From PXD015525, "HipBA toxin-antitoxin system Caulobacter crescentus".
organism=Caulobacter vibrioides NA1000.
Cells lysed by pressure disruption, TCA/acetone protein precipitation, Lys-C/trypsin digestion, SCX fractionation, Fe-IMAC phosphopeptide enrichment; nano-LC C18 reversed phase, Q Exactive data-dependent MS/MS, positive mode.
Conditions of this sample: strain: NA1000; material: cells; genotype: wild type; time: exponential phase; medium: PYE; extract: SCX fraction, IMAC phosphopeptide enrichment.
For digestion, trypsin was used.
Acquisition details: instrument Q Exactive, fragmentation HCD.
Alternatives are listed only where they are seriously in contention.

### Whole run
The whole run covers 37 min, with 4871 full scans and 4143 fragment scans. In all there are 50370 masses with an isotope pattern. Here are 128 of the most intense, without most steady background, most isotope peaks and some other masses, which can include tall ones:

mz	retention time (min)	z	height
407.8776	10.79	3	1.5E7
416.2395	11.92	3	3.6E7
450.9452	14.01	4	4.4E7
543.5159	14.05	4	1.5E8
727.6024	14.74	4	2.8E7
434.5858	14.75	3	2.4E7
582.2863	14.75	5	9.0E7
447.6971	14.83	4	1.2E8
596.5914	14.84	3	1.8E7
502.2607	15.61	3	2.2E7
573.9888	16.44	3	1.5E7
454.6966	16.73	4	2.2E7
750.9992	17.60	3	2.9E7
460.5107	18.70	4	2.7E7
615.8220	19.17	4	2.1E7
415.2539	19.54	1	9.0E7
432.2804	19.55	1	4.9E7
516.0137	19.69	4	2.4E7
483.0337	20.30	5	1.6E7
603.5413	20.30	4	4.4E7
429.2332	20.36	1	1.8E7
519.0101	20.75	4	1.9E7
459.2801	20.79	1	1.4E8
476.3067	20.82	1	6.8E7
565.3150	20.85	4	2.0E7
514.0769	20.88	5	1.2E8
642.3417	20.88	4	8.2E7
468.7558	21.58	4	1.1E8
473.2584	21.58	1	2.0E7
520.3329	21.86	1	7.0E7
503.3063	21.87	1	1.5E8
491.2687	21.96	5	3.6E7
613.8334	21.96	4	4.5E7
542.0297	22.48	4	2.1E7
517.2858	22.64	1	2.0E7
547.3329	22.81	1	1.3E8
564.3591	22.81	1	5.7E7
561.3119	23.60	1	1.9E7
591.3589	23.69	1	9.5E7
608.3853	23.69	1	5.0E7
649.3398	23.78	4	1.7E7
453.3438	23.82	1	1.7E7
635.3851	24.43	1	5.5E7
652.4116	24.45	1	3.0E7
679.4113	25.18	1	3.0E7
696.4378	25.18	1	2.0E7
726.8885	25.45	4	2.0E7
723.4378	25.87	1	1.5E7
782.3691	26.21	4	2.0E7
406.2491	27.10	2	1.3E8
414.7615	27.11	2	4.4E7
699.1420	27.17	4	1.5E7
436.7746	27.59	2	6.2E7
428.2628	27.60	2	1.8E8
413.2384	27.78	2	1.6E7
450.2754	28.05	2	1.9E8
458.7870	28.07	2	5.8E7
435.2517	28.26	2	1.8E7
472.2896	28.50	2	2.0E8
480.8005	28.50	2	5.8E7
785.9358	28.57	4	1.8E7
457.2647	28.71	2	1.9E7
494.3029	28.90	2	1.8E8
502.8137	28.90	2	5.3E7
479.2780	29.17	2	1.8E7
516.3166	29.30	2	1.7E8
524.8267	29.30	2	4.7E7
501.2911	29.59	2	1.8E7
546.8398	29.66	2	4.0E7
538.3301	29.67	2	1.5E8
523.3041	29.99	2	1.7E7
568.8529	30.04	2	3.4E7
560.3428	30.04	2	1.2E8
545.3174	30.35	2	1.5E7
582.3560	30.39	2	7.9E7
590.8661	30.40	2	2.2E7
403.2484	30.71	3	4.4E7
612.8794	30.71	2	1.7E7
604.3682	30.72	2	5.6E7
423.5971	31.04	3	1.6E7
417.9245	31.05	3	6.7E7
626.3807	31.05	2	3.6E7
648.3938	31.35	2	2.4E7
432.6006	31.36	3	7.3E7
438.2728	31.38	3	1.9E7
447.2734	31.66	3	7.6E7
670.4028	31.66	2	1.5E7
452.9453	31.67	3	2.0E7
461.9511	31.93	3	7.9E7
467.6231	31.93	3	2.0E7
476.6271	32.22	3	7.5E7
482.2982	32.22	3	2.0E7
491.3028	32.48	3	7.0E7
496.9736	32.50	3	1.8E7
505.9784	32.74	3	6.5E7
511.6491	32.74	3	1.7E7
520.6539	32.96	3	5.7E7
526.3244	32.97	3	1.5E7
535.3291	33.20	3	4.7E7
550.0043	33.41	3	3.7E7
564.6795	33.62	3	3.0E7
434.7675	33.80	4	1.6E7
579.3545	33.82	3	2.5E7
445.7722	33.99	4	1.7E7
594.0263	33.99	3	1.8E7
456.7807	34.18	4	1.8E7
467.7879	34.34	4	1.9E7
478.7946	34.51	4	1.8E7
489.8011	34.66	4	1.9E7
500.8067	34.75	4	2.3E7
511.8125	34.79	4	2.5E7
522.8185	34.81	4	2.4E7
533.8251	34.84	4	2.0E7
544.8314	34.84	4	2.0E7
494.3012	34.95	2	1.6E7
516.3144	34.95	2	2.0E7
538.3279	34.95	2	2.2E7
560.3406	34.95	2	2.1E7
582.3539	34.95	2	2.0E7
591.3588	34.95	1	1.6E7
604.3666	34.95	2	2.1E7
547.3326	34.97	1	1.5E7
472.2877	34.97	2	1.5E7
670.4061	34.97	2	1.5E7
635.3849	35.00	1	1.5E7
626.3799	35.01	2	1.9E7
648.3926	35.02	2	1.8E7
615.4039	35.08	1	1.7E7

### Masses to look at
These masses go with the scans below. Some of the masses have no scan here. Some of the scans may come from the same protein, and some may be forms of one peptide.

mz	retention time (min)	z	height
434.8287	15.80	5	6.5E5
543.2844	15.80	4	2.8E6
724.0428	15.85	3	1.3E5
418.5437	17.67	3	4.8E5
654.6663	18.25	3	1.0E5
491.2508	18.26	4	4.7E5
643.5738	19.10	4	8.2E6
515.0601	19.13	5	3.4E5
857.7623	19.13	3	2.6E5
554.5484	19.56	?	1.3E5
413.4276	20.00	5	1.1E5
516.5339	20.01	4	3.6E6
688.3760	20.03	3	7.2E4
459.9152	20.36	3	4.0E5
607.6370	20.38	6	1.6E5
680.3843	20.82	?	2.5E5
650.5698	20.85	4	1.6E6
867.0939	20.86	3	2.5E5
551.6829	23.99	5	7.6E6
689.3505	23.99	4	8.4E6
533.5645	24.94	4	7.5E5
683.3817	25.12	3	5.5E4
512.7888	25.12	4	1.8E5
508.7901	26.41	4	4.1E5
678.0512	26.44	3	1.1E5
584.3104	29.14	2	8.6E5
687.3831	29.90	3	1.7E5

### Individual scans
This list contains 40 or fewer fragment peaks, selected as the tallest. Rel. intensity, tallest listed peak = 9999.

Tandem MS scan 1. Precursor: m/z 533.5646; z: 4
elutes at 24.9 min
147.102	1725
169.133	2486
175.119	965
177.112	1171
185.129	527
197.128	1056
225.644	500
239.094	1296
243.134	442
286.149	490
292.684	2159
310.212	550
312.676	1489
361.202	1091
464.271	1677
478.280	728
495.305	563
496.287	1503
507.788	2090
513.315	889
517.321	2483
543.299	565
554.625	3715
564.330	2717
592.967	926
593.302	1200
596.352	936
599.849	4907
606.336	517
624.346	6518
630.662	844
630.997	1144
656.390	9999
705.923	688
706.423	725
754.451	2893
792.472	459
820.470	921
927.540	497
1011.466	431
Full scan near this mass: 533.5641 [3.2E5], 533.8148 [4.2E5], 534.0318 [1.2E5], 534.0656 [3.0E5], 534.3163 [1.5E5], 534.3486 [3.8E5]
Interpretation: ERPLQPVLALSPEISAVRR - 0.50; or ERPLQPVLALSPELSAVRR - 0.50
Source protein: Pyruvate kinase (CCNA_02130, A0A0H3C915)
Assignments (best match): 175.12 (y1), 927.54 (y8), 464.27 (y8++), 507.79 (y9++), 564.33 (y10++), 599.85 (y11++), 656.39 (y12++), 705.92 (y13++), 754.45 (y14++), 286.15 (b2), 496.29 (b4), 624.35 (b5), 312.68 (b5++), 361.20 (b6++), 820.47 (b7), 478.28 (b4-H2O), 606.34 (b5-H2O), 596.35 (a5), 792.47 (a7), 169.13 (internal PV-CO), 185.13 (internal LA), 197.13 (internal PV), 243.13 (internal EI), 310.21 (internal PVL), 495.31 (internal RPLQ), 706.42 (y13++ isotope)

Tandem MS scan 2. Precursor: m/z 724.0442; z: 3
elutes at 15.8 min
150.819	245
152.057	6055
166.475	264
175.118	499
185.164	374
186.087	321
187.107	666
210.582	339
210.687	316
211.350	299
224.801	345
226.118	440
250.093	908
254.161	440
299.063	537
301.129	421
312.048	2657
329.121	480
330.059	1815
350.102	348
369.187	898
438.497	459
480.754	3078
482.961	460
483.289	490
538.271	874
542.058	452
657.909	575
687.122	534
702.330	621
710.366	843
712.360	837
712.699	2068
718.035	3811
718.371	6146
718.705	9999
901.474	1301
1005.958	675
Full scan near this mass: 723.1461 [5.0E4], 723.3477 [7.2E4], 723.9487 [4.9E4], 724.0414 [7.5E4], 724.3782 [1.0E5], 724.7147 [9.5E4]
Interpretation: RPDRVVVGTDDERAQAVMR - 0.90
Source protein: UDP-glucose 6-dehydrogenase (CCNA_02464, A0A0H3C951)
Assignments: 175.12 (y1), 480.75 (y8++), 538.27 (y9++), 901.47 (y16++), 254.16 (b2), 369.19 (b3), 718.04 (p-H2O+++), 718.37 (p-NH3+++), 718.71 (p-NH3+++ isotope)

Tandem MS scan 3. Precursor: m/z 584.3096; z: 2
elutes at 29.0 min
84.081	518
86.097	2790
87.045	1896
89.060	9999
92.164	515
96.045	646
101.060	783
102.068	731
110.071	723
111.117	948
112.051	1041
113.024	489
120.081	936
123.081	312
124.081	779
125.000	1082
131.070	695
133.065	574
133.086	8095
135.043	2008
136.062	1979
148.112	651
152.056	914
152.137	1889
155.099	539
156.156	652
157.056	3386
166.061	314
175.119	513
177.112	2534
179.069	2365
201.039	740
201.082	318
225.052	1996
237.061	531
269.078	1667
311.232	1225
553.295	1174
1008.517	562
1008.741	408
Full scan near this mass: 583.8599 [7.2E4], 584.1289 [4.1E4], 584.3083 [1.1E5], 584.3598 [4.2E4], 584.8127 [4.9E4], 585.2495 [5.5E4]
Interpretation: unassigned

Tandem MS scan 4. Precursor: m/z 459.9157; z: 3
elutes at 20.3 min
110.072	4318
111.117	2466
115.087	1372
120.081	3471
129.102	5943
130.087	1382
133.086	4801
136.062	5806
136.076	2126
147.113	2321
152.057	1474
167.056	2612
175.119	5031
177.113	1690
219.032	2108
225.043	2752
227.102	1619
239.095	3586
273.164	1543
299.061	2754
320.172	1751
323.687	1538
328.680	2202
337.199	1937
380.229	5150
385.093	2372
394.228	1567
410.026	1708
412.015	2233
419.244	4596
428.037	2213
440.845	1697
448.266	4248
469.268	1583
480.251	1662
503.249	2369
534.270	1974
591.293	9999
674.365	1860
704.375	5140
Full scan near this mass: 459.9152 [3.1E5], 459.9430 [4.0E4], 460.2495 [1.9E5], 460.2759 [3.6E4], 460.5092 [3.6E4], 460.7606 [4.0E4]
Interpretation: RYKPELGDLMR - 0.99
Source protein: Aminopeptidase N (pepN, P37893)
Assignments: 175.12 (y1), 419.24 (y3), 534.27 (y4), 591.29 (y5), 704.38 (y6), 320.17 (b2), 448.27 (b3), 273.16 (b4++), 674.37 (b5), 394.23 (b6++), 480.25 (b8++), 328.68 (b5-H2O++), 136.08 (immonium Y)

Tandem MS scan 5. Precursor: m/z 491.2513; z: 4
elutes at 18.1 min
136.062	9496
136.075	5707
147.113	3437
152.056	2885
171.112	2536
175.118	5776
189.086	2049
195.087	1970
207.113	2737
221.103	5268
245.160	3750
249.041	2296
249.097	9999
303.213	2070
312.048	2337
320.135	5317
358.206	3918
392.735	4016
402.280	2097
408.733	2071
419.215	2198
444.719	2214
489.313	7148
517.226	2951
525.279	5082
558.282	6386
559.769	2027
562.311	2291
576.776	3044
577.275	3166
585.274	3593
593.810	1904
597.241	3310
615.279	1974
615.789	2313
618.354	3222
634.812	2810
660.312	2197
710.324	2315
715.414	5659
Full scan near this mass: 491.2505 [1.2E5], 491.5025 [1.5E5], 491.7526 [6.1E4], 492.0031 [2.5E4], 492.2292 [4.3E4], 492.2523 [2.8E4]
Interpretation: (pyro)-QHAYNLEHGITPESVKR - 0.99
Source protein: UvrABC system protein B (uvrB, A0A0H3CCA9)
Assignments: 175.12 (y1), 303.21 (y2), 402.28 (y3), 489.31 (y4), 245.16 (y4++), 618.35 (y5), 715.41 (y6), 358.21 (y6++), 408.73 (y7++), 562.31 (y10++), 249.10 (b2), 320.14 (b3), 597.24 (b5), 710.32 (b6), 517.23 (b9++), 152.06 (b3-NH3++), 615.28 (b11-H2O++), 221.10 (a2), 171.11 (internal GI), 195.09 (internal HG), 136.08 (immonium Y)

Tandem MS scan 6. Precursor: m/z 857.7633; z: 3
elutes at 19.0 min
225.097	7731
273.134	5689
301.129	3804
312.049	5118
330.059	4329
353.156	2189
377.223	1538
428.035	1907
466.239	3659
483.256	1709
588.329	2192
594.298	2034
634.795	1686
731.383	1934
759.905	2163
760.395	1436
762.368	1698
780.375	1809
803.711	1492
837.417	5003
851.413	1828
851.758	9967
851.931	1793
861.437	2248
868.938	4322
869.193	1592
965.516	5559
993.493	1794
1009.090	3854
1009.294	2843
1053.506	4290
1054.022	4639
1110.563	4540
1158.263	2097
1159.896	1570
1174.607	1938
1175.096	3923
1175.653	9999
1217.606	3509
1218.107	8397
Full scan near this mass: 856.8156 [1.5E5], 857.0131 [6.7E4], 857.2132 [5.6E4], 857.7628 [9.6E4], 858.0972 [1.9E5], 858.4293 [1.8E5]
Interpretation: HSQIGAWASDQSQPLPDRHALEK - 0.99
Source protein: Pyridoxine/pyridoxamine 5'-phosphate oxidase (pdxH, B8H292)
Assignments: 377.22 (y6++), 965.52 (y8), 483.26 (y8++), 1175.65 (y10), 588.33 (y10++), 759.91 (y13++), 1053.51 (y19++), 1217.61 (y22++), 225.10 (b2), 353.16 (b3), 466.24 (b4), 594.30 (b6), 780.38 (b7), 851.41 (b8), 851.93 (y15-H2O++), 762.37 (b7-H2O), 851.76 (p-H2O+++), 1218.11 (y22++ isotope)

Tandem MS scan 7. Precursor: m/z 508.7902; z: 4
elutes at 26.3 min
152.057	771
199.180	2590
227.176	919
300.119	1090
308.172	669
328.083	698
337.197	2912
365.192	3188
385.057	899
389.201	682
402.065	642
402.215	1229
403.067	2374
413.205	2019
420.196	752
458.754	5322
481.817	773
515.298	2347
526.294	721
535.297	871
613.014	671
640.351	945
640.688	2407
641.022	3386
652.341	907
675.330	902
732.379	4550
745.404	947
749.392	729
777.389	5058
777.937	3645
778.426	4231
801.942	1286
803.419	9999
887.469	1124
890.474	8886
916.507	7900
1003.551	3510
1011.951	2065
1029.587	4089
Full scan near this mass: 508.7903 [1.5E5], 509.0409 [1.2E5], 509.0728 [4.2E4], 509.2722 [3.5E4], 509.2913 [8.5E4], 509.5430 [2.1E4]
Interpretation: IGGLHPSDLIILAGRPSMGK - 0.90
Source protein: Replicative DNA helicase (CCNA_01737, A0A0H3C7A8)
Assignments: 732.38 (y7), 803.42 (y8), 402.22 (y8++), 916.51 (y9), 458.75 (y9++), 1029.59 (y10), 515.30 (y10++), 777.94 (y15++), 640.35 (y19+++), 777.39 (b8), 389.20 (b8++), 890.47 (b9), 1003.55 (b10), 749.39 (a8), 199.18 (internal LI-CO), 227.18 (internal LI), 300.12 (internal PSD), 308.17 (internal GLH), 365.19 (internal GGLH), 413.21 (internal PSDL)

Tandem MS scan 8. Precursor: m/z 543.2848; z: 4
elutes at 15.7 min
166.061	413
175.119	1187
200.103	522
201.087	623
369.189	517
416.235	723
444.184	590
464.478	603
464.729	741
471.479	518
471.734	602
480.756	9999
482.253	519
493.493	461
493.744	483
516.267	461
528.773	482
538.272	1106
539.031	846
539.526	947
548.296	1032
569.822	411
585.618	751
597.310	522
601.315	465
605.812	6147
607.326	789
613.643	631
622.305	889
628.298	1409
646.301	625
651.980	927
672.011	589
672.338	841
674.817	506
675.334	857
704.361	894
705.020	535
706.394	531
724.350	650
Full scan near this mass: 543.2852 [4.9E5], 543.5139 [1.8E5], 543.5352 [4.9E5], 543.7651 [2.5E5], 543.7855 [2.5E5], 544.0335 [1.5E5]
Same neutral mass as scan 2, at another charge and at about the same time. Shared peaks include that scan's b3, y1, y8++ and y9++.
Interpretation: RPDRVVVGTDDERAQAVMR - 0.99
Source protein: UDP-glucose 6-dehydrogenase (CCNA_02464, A0A0H3C951)
Assignments: 175.12 (y1), 416.24 (y7++), 480.76 (y8++), 538.27 (y9++), 646.30 (y11++), 674.82 (y12++), 724.35 (y13++), 601.32 (y16+++), 672.01 (y18+++), 369.19 (b3), 548.30 (b10++), 605.81 (b11++), 607.33 (b5-NH3), 706.39 (b6-NH3), 539.03 (p-NH3++++), 200.10 (internal AQ)

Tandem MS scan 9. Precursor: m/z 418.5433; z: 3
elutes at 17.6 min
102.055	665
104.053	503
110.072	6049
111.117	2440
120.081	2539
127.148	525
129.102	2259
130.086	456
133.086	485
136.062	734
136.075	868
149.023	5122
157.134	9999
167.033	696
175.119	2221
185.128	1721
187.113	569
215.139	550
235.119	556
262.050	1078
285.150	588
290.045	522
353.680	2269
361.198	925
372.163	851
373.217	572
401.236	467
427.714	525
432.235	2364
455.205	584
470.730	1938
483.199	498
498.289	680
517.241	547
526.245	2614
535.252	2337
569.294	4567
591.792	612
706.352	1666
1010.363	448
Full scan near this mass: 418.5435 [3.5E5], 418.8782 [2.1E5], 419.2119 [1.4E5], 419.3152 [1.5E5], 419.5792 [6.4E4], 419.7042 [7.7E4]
Interpretation: ALESFHHAWR - 0.99
Source protein: Aminopeptidase N (pepN, P37893)
Assignments: 175.12 (y1), 361.20 (y2), 432.24 (y3), 569.29 (y4), 285.15 (y4++), 706.35 (y5), 353.68 (y5++), 470.73 (y7++), 535.25 (y8++), 591.79 (y9++), 185.13 (b2), 526.25 (y8-H2O++), 157.13 (a2), 102.06 (immonium E), 110.07 (immonium H), 120.08 (immonium F)

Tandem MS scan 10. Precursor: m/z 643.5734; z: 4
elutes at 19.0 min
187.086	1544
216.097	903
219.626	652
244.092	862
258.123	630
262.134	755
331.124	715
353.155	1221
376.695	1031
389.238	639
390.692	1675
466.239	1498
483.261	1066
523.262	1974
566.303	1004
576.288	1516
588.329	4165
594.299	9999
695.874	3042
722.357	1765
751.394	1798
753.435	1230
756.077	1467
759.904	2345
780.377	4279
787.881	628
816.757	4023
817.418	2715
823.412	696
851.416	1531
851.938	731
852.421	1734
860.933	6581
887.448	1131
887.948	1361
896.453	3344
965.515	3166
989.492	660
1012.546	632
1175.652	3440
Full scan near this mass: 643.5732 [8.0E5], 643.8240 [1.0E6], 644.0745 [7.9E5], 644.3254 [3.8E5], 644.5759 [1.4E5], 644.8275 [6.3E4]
The same neutral mass as scan 6, in a different charge state and at about the same time. Recurring here: scan 6's b6, b7, b8, y8, y8++, y10, y10++ and y13++.
Interpretation: HSQIGAWASDQSQPLPDRHALEK - 0.99
Source protein: Pyridoxine/pyridoxamine 5'-phosphate oxidase (pdxH, B8H292)
Assignments: 389.24 (y3), 753.44 (y6), 965.52 (y8), 483.26 (y8++), 1175.65 (y10), 588.33 (y10++), 695.87 (y12++), 759.90 (y13++), 817.42 (y14++), 860.93 (y15++), 896.45 (y16++), 989.49 (y17++), 353.16 (b3), 466.24 (b4), 523.26 (b5), 262.13 (b5++), 594.30 (b6), 780.38 (b7), 390.69 (b7++), 851.42 (b8), 751.39 (y13-NH3++), 887.45 (y16-H2O++), 576.29 (b6-H2O), 566.30 (a6), 216.10 (internal SQ), 244.09 (internal DQ), 258.12 (internal AW), 331.12 (internal SDQ), 887.95 (y16-H2O++ isotope)

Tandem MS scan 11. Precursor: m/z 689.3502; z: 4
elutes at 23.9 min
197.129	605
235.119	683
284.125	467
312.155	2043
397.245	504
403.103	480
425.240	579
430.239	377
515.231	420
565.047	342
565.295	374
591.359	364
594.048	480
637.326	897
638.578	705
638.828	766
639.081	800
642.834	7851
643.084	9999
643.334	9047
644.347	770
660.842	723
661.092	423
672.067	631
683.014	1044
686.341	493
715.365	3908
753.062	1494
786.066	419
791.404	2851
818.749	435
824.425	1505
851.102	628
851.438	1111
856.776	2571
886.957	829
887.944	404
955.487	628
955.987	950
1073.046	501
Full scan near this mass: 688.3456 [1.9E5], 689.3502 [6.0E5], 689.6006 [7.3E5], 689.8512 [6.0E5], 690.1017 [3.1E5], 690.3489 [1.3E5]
Interpretation: DAPVDLPHHAGELDVEREMAGLARR - 0.90
Source protein: Probable glycine dehydrogenase (decarboxylating) subunit 1 (gcvPA, B8H4V4)
Assignments: 644.35 (y11++), 851.44 (y15++), 886.96 (y16++), 955.49 (y17++), 637.33 (y17+++), 683.01 (y18+++), 715.37 (y19+++), 753.06 (y20+++), 791.40 (y21+++), 824.43 (y22+++), 856.78 (y23+++), 642.83 (y23++++), 284.13 (b3), 312.16 (internal PVD), 425.24 (internal PVDL), 643.08 (y23++++ isotope), 643.33 (y23++++ 2nd isotope), 955.99 (y17++ isotope)

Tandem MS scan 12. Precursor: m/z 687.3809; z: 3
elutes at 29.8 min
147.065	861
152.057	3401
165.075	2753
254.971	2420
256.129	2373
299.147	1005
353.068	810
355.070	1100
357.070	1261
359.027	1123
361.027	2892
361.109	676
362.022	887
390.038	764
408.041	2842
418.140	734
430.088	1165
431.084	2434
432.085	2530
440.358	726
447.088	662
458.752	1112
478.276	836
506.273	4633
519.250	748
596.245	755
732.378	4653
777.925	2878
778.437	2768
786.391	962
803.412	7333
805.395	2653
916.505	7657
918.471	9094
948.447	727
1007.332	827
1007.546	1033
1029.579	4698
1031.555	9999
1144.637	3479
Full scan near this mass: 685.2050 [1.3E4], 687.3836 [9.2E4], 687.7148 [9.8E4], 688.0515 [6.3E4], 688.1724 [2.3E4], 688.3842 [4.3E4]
Interpretation: (fo)-IGGLHPSDLIILAGRPSMGK - 0.35
Source protein: Replicative DNA helicase (CCNA_01737, A0A0H3C7A8), if the peptide is right
Assignments: 519.25 (y5), 732.38 (y7), 803.41 (y8), 916.51 (y9), 458.75 (y9++), 1029.58 (y10), 777.93 (y15++), 256.13 (b3), 506.27 (b5), 805.40 (b8), 918.47 (b9), 1031.56 (b10), 1144.64 (b11), 786.39 (y8-NH3), 478.28 (a5)

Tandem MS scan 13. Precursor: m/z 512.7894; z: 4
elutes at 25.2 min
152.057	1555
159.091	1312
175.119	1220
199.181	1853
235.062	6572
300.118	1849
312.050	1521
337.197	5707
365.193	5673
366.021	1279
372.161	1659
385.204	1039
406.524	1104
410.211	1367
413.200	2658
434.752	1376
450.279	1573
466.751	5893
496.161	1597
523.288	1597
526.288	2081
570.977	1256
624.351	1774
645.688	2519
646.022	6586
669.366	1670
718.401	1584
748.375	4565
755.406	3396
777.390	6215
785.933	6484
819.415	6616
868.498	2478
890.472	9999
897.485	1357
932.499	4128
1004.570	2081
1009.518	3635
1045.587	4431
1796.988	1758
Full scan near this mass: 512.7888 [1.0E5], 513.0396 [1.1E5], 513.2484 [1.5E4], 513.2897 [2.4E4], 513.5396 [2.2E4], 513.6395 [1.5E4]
Relative to scan 7, the neutral mass is about 16.00 Da heavier. Shared peaks include scan 7's b8 and b9. Moved by the same mass, divided by the ion's charge: that scan's y7 to 748.38, y8 to 819.42, y8++ to 410.21, y9 to 932.50, y9++ to 466.75.
Interpretation: IGGLHPSDLIILAGRPSM(ox)GK - 0.90
Source protein: Replicative DNA helicase (CCNA_01737, A0A0H3C7A8)
Assignments: 748.38 (y7), 819.42 (y8), 410.21 (y8++), 932.50 (y9), 466.75 (y9++), 1045.59 (y10), 523.29 (y10++), 785.93 (y15++), 645.69 (y19+++), 777.39 (b8), 890.47 (b9), 868.50 (y9-CH4SO), 434.75 (y9-CH4SO++), 300.12 (internal PSD), 365.19 (internal GGLH), 526.29 (internal PSDLI)

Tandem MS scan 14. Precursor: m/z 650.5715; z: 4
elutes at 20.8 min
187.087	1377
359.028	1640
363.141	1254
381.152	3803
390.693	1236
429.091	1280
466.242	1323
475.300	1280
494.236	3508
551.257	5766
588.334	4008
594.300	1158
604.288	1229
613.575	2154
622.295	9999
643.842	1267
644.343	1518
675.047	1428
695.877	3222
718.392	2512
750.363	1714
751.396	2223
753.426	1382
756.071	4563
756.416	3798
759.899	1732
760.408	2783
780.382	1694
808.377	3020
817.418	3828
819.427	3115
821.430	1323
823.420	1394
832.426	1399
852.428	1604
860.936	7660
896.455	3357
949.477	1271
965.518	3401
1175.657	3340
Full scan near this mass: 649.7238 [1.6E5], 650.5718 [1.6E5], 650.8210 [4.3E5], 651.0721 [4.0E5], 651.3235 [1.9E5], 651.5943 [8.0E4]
Relative to scan 6, this peptide measures about 27.99 Da heavier. Recurring here: that scan's y8, y10, y10++ and y13++. Shifted by that mass: scan 6's b3 to 381.15, b4 to 494.24, b6 to 622.30, b7 to 808.38.
Interpretation: (fo)-HSQIGAWASDQSQPLPDRHALEK - 0.85
Source protein: Pyridoxine/pyridoxamine 5'-phosphate oxidase (pdxH, B8H292)
Assignments: 965.52 (y8), 1175.66 (y10), 588.33 (y10++), 695.88 (y12++), 759.90 (y13++), 817.42 (y14++), 860.94 (y15++), 896.46 (y16++), 381.15 (b3), 494.24 (b4), 551.26 (b5), 622.30 (b6), 808.38 (b7), 643.84 (y11-NH3++), 751.40 (y13-NH3++), 852.43 (y15-NH3++), 363.14 (b3-H2O), 604.29 (b6-H2O), 466.24 (a4), 594.30 (a6), 780.38 (a7), 644.34 (y11-NH3++ isotope), 760.41 (y13++ isotope)

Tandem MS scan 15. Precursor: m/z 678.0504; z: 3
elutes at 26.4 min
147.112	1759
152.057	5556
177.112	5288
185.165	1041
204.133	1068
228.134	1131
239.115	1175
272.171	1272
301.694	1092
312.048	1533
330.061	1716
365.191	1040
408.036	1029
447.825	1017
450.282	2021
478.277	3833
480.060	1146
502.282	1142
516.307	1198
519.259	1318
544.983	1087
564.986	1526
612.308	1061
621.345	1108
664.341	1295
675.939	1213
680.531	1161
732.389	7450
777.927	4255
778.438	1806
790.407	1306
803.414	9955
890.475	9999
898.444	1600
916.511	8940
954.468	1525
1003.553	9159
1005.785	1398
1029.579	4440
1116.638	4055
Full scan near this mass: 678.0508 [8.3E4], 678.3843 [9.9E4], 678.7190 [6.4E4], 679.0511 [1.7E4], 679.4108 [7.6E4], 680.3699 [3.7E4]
Same neutral mass as scan 7, at another charge and at about the same time. Shared peaks include scan 7's b9, b10, y7, y8, y9, y10 and y15++.
Interpretation: IGGLHPSDLIILAGRPSMGK - 0.99
Source protein: Replicative DNA helicase (CCNA_01737, A0A0H3C7A8)
Assignments: 147.11 (y1), 204.13 (y2), 519.26 (y5), 732.39 (y7), 803.41 (y8), 916.51 (y9), 1029.58 (y10), 777.93 (y15++), 621.35 (y18+++), 228.13 (b3), 478.28 (b5), 890.48 (b9), 1003.55 (b10), 502.28 (b10++), 1116.64 (b11), 450.28 (a5), 365.19 (internal GGLH)

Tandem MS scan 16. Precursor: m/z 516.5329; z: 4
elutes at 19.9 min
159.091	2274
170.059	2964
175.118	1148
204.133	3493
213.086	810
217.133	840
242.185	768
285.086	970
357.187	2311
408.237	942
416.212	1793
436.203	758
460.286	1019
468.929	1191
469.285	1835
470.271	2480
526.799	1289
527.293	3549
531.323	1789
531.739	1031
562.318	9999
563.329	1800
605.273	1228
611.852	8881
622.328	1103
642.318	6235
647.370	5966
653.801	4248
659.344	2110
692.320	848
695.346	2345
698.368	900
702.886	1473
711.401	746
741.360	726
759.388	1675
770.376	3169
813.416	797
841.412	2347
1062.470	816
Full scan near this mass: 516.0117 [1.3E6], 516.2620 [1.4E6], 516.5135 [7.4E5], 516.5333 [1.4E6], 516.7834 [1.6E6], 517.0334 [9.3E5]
Interpretation: RAELGDQAVADRLHAATLR - 0.99
Source protein: Proline hydroxylase (CCNA_02573, A0A0H3C9F8)
Assignments: 175.12 (y1), 460.29 (y4), 531.32 (y5), 469.29 (y8++), 526.80 (y9++), 562.32 (y10++), 611.85 (y11++), 408.24 (y11+++), 647.37 (y12++), 711.40 (y13++), 357.19 (b3), 470.27 (b4), 527.29 (b5), 642.32 (b6), 770.38 (b7), 841.41 (b8), 698.37 (b13++), 702.89 (y13-NH3++), 813.42 (a8)

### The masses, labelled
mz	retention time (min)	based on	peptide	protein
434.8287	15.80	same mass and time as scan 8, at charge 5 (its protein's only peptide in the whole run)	RPDRVVVGTDDERAQAVMR	UDP-glucose 6-dehydrogenase (A0A0H3C951) (rests on one peptide)
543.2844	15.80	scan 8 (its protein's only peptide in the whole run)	RPDRVVVGTDDERAQAVMR	UDP-glucose 6-dehydrogenase (A0A0H3C951) (rests on one peptide)
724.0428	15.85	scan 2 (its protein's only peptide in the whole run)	RPDRVVVGTDDERAQAVMR	UDP-glucose 6-dehydrogenase (A0A0H3C951) (rests on one peptide)
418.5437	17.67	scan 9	ALESFHHAWR	pepN
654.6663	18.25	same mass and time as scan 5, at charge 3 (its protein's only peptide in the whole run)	(pyro)-QHAYNLEHGITPESVKR	uvrB (rests on one peptide)
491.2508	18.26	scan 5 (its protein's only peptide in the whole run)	(pyro)-QHAYNLEHGITPESVKR	uvrB (rests on one peptide)
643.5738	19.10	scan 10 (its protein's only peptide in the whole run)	HSQIGAWASDQSQPLPDRHALEK	pdxH (rests on one peptide)
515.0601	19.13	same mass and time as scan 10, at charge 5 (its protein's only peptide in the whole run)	HSQIGAWASDQSQPLPDRHALEK	pdxH (rests on one peptide)
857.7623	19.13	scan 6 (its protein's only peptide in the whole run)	HSQIGAWASDQSQPLPDRHALEK	pdxH (rests on one peptide)
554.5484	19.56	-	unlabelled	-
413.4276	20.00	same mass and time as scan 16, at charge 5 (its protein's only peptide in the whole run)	RAELGDQAVADRLHAATLR	Proline hydroxylase (A0A0H3C9F8) (rests on one peptide)
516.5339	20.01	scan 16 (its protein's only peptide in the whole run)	RAELGDQAVADRLHAATLR	Proline hydroxylase (A0A0H3C9F8) (rests on one peptide)
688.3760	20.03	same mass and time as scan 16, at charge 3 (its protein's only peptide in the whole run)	RAELGDQAVADRLHAATLR	Proline hydroxylase (A0A0H3C9F8) (rests on one peptide)
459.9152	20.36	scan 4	RYKPELGDLMR	pepN
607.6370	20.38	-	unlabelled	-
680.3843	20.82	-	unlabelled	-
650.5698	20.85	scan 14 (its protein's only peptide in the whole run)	(fo)-HSQIGAWASDQSQPLPDRHALEK	pdxH (rests on one peptide)
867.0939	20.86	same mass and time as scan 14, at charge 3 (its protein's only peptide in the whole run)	(fo)-HSQIGAWASDQSQPLPDRHALEK	pdxH (rests on one peptide)
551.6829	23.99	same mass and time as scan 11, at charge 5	DAPVDLPHHAGELDVEREMAGLARR	gcvPA
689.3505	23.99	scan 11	DAPVDLPHHAGELDVEREMAGLARR	gcvPA
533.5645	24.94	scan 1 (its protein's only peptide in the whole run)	ERPLQPVLALSPEISAVRR (I or L uncertain)	Pyruvate kinase (A0A0H3C915) (rests on one peptide)
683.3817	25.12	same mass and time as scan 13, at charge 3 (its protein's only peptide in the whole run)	IGGLHPSDLIILAGRPSM(ox)GK	Replicative DNA helicase (A0A0H3C7A8) (rests on one peptide)
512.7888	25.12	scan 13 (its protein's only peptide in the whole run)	IGGLHPSDLIILAGRPSM(ox)GK	Replicative DNA helicase (A0A0H3C7A8) (rests on one peptide)
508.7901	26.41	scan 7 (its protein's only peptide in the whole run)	IGGLHPSDLIILAGRPSMGK	Replicative DNA helicase (A0A0H3C7A8) (rests on one peptide)
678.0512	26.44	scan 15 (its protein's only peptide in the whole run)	IGGLHPSDLIILAGRPSMGK	Replicative DNA helicase (A0A0H3C7A8) (rests on one peptide)
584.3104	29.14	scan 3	probably a PEG-type polymer or detergent, one of a series 44.026 Da apart in neutral mass	-
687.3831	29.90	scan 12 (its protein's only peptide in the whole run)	(fo)-IGGLHPSDLIILAGRPSMGK (only a guess)	Replicative DNA helicase (A0A0H3C7A8), if the peptide is right (rests on one peptide)

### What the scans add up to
- Scans 4 and 9: 2 peptides of Aminopeptidase N (pepN, P37893). These scans cover residues 724-733 and 828-838 of its 863 residues.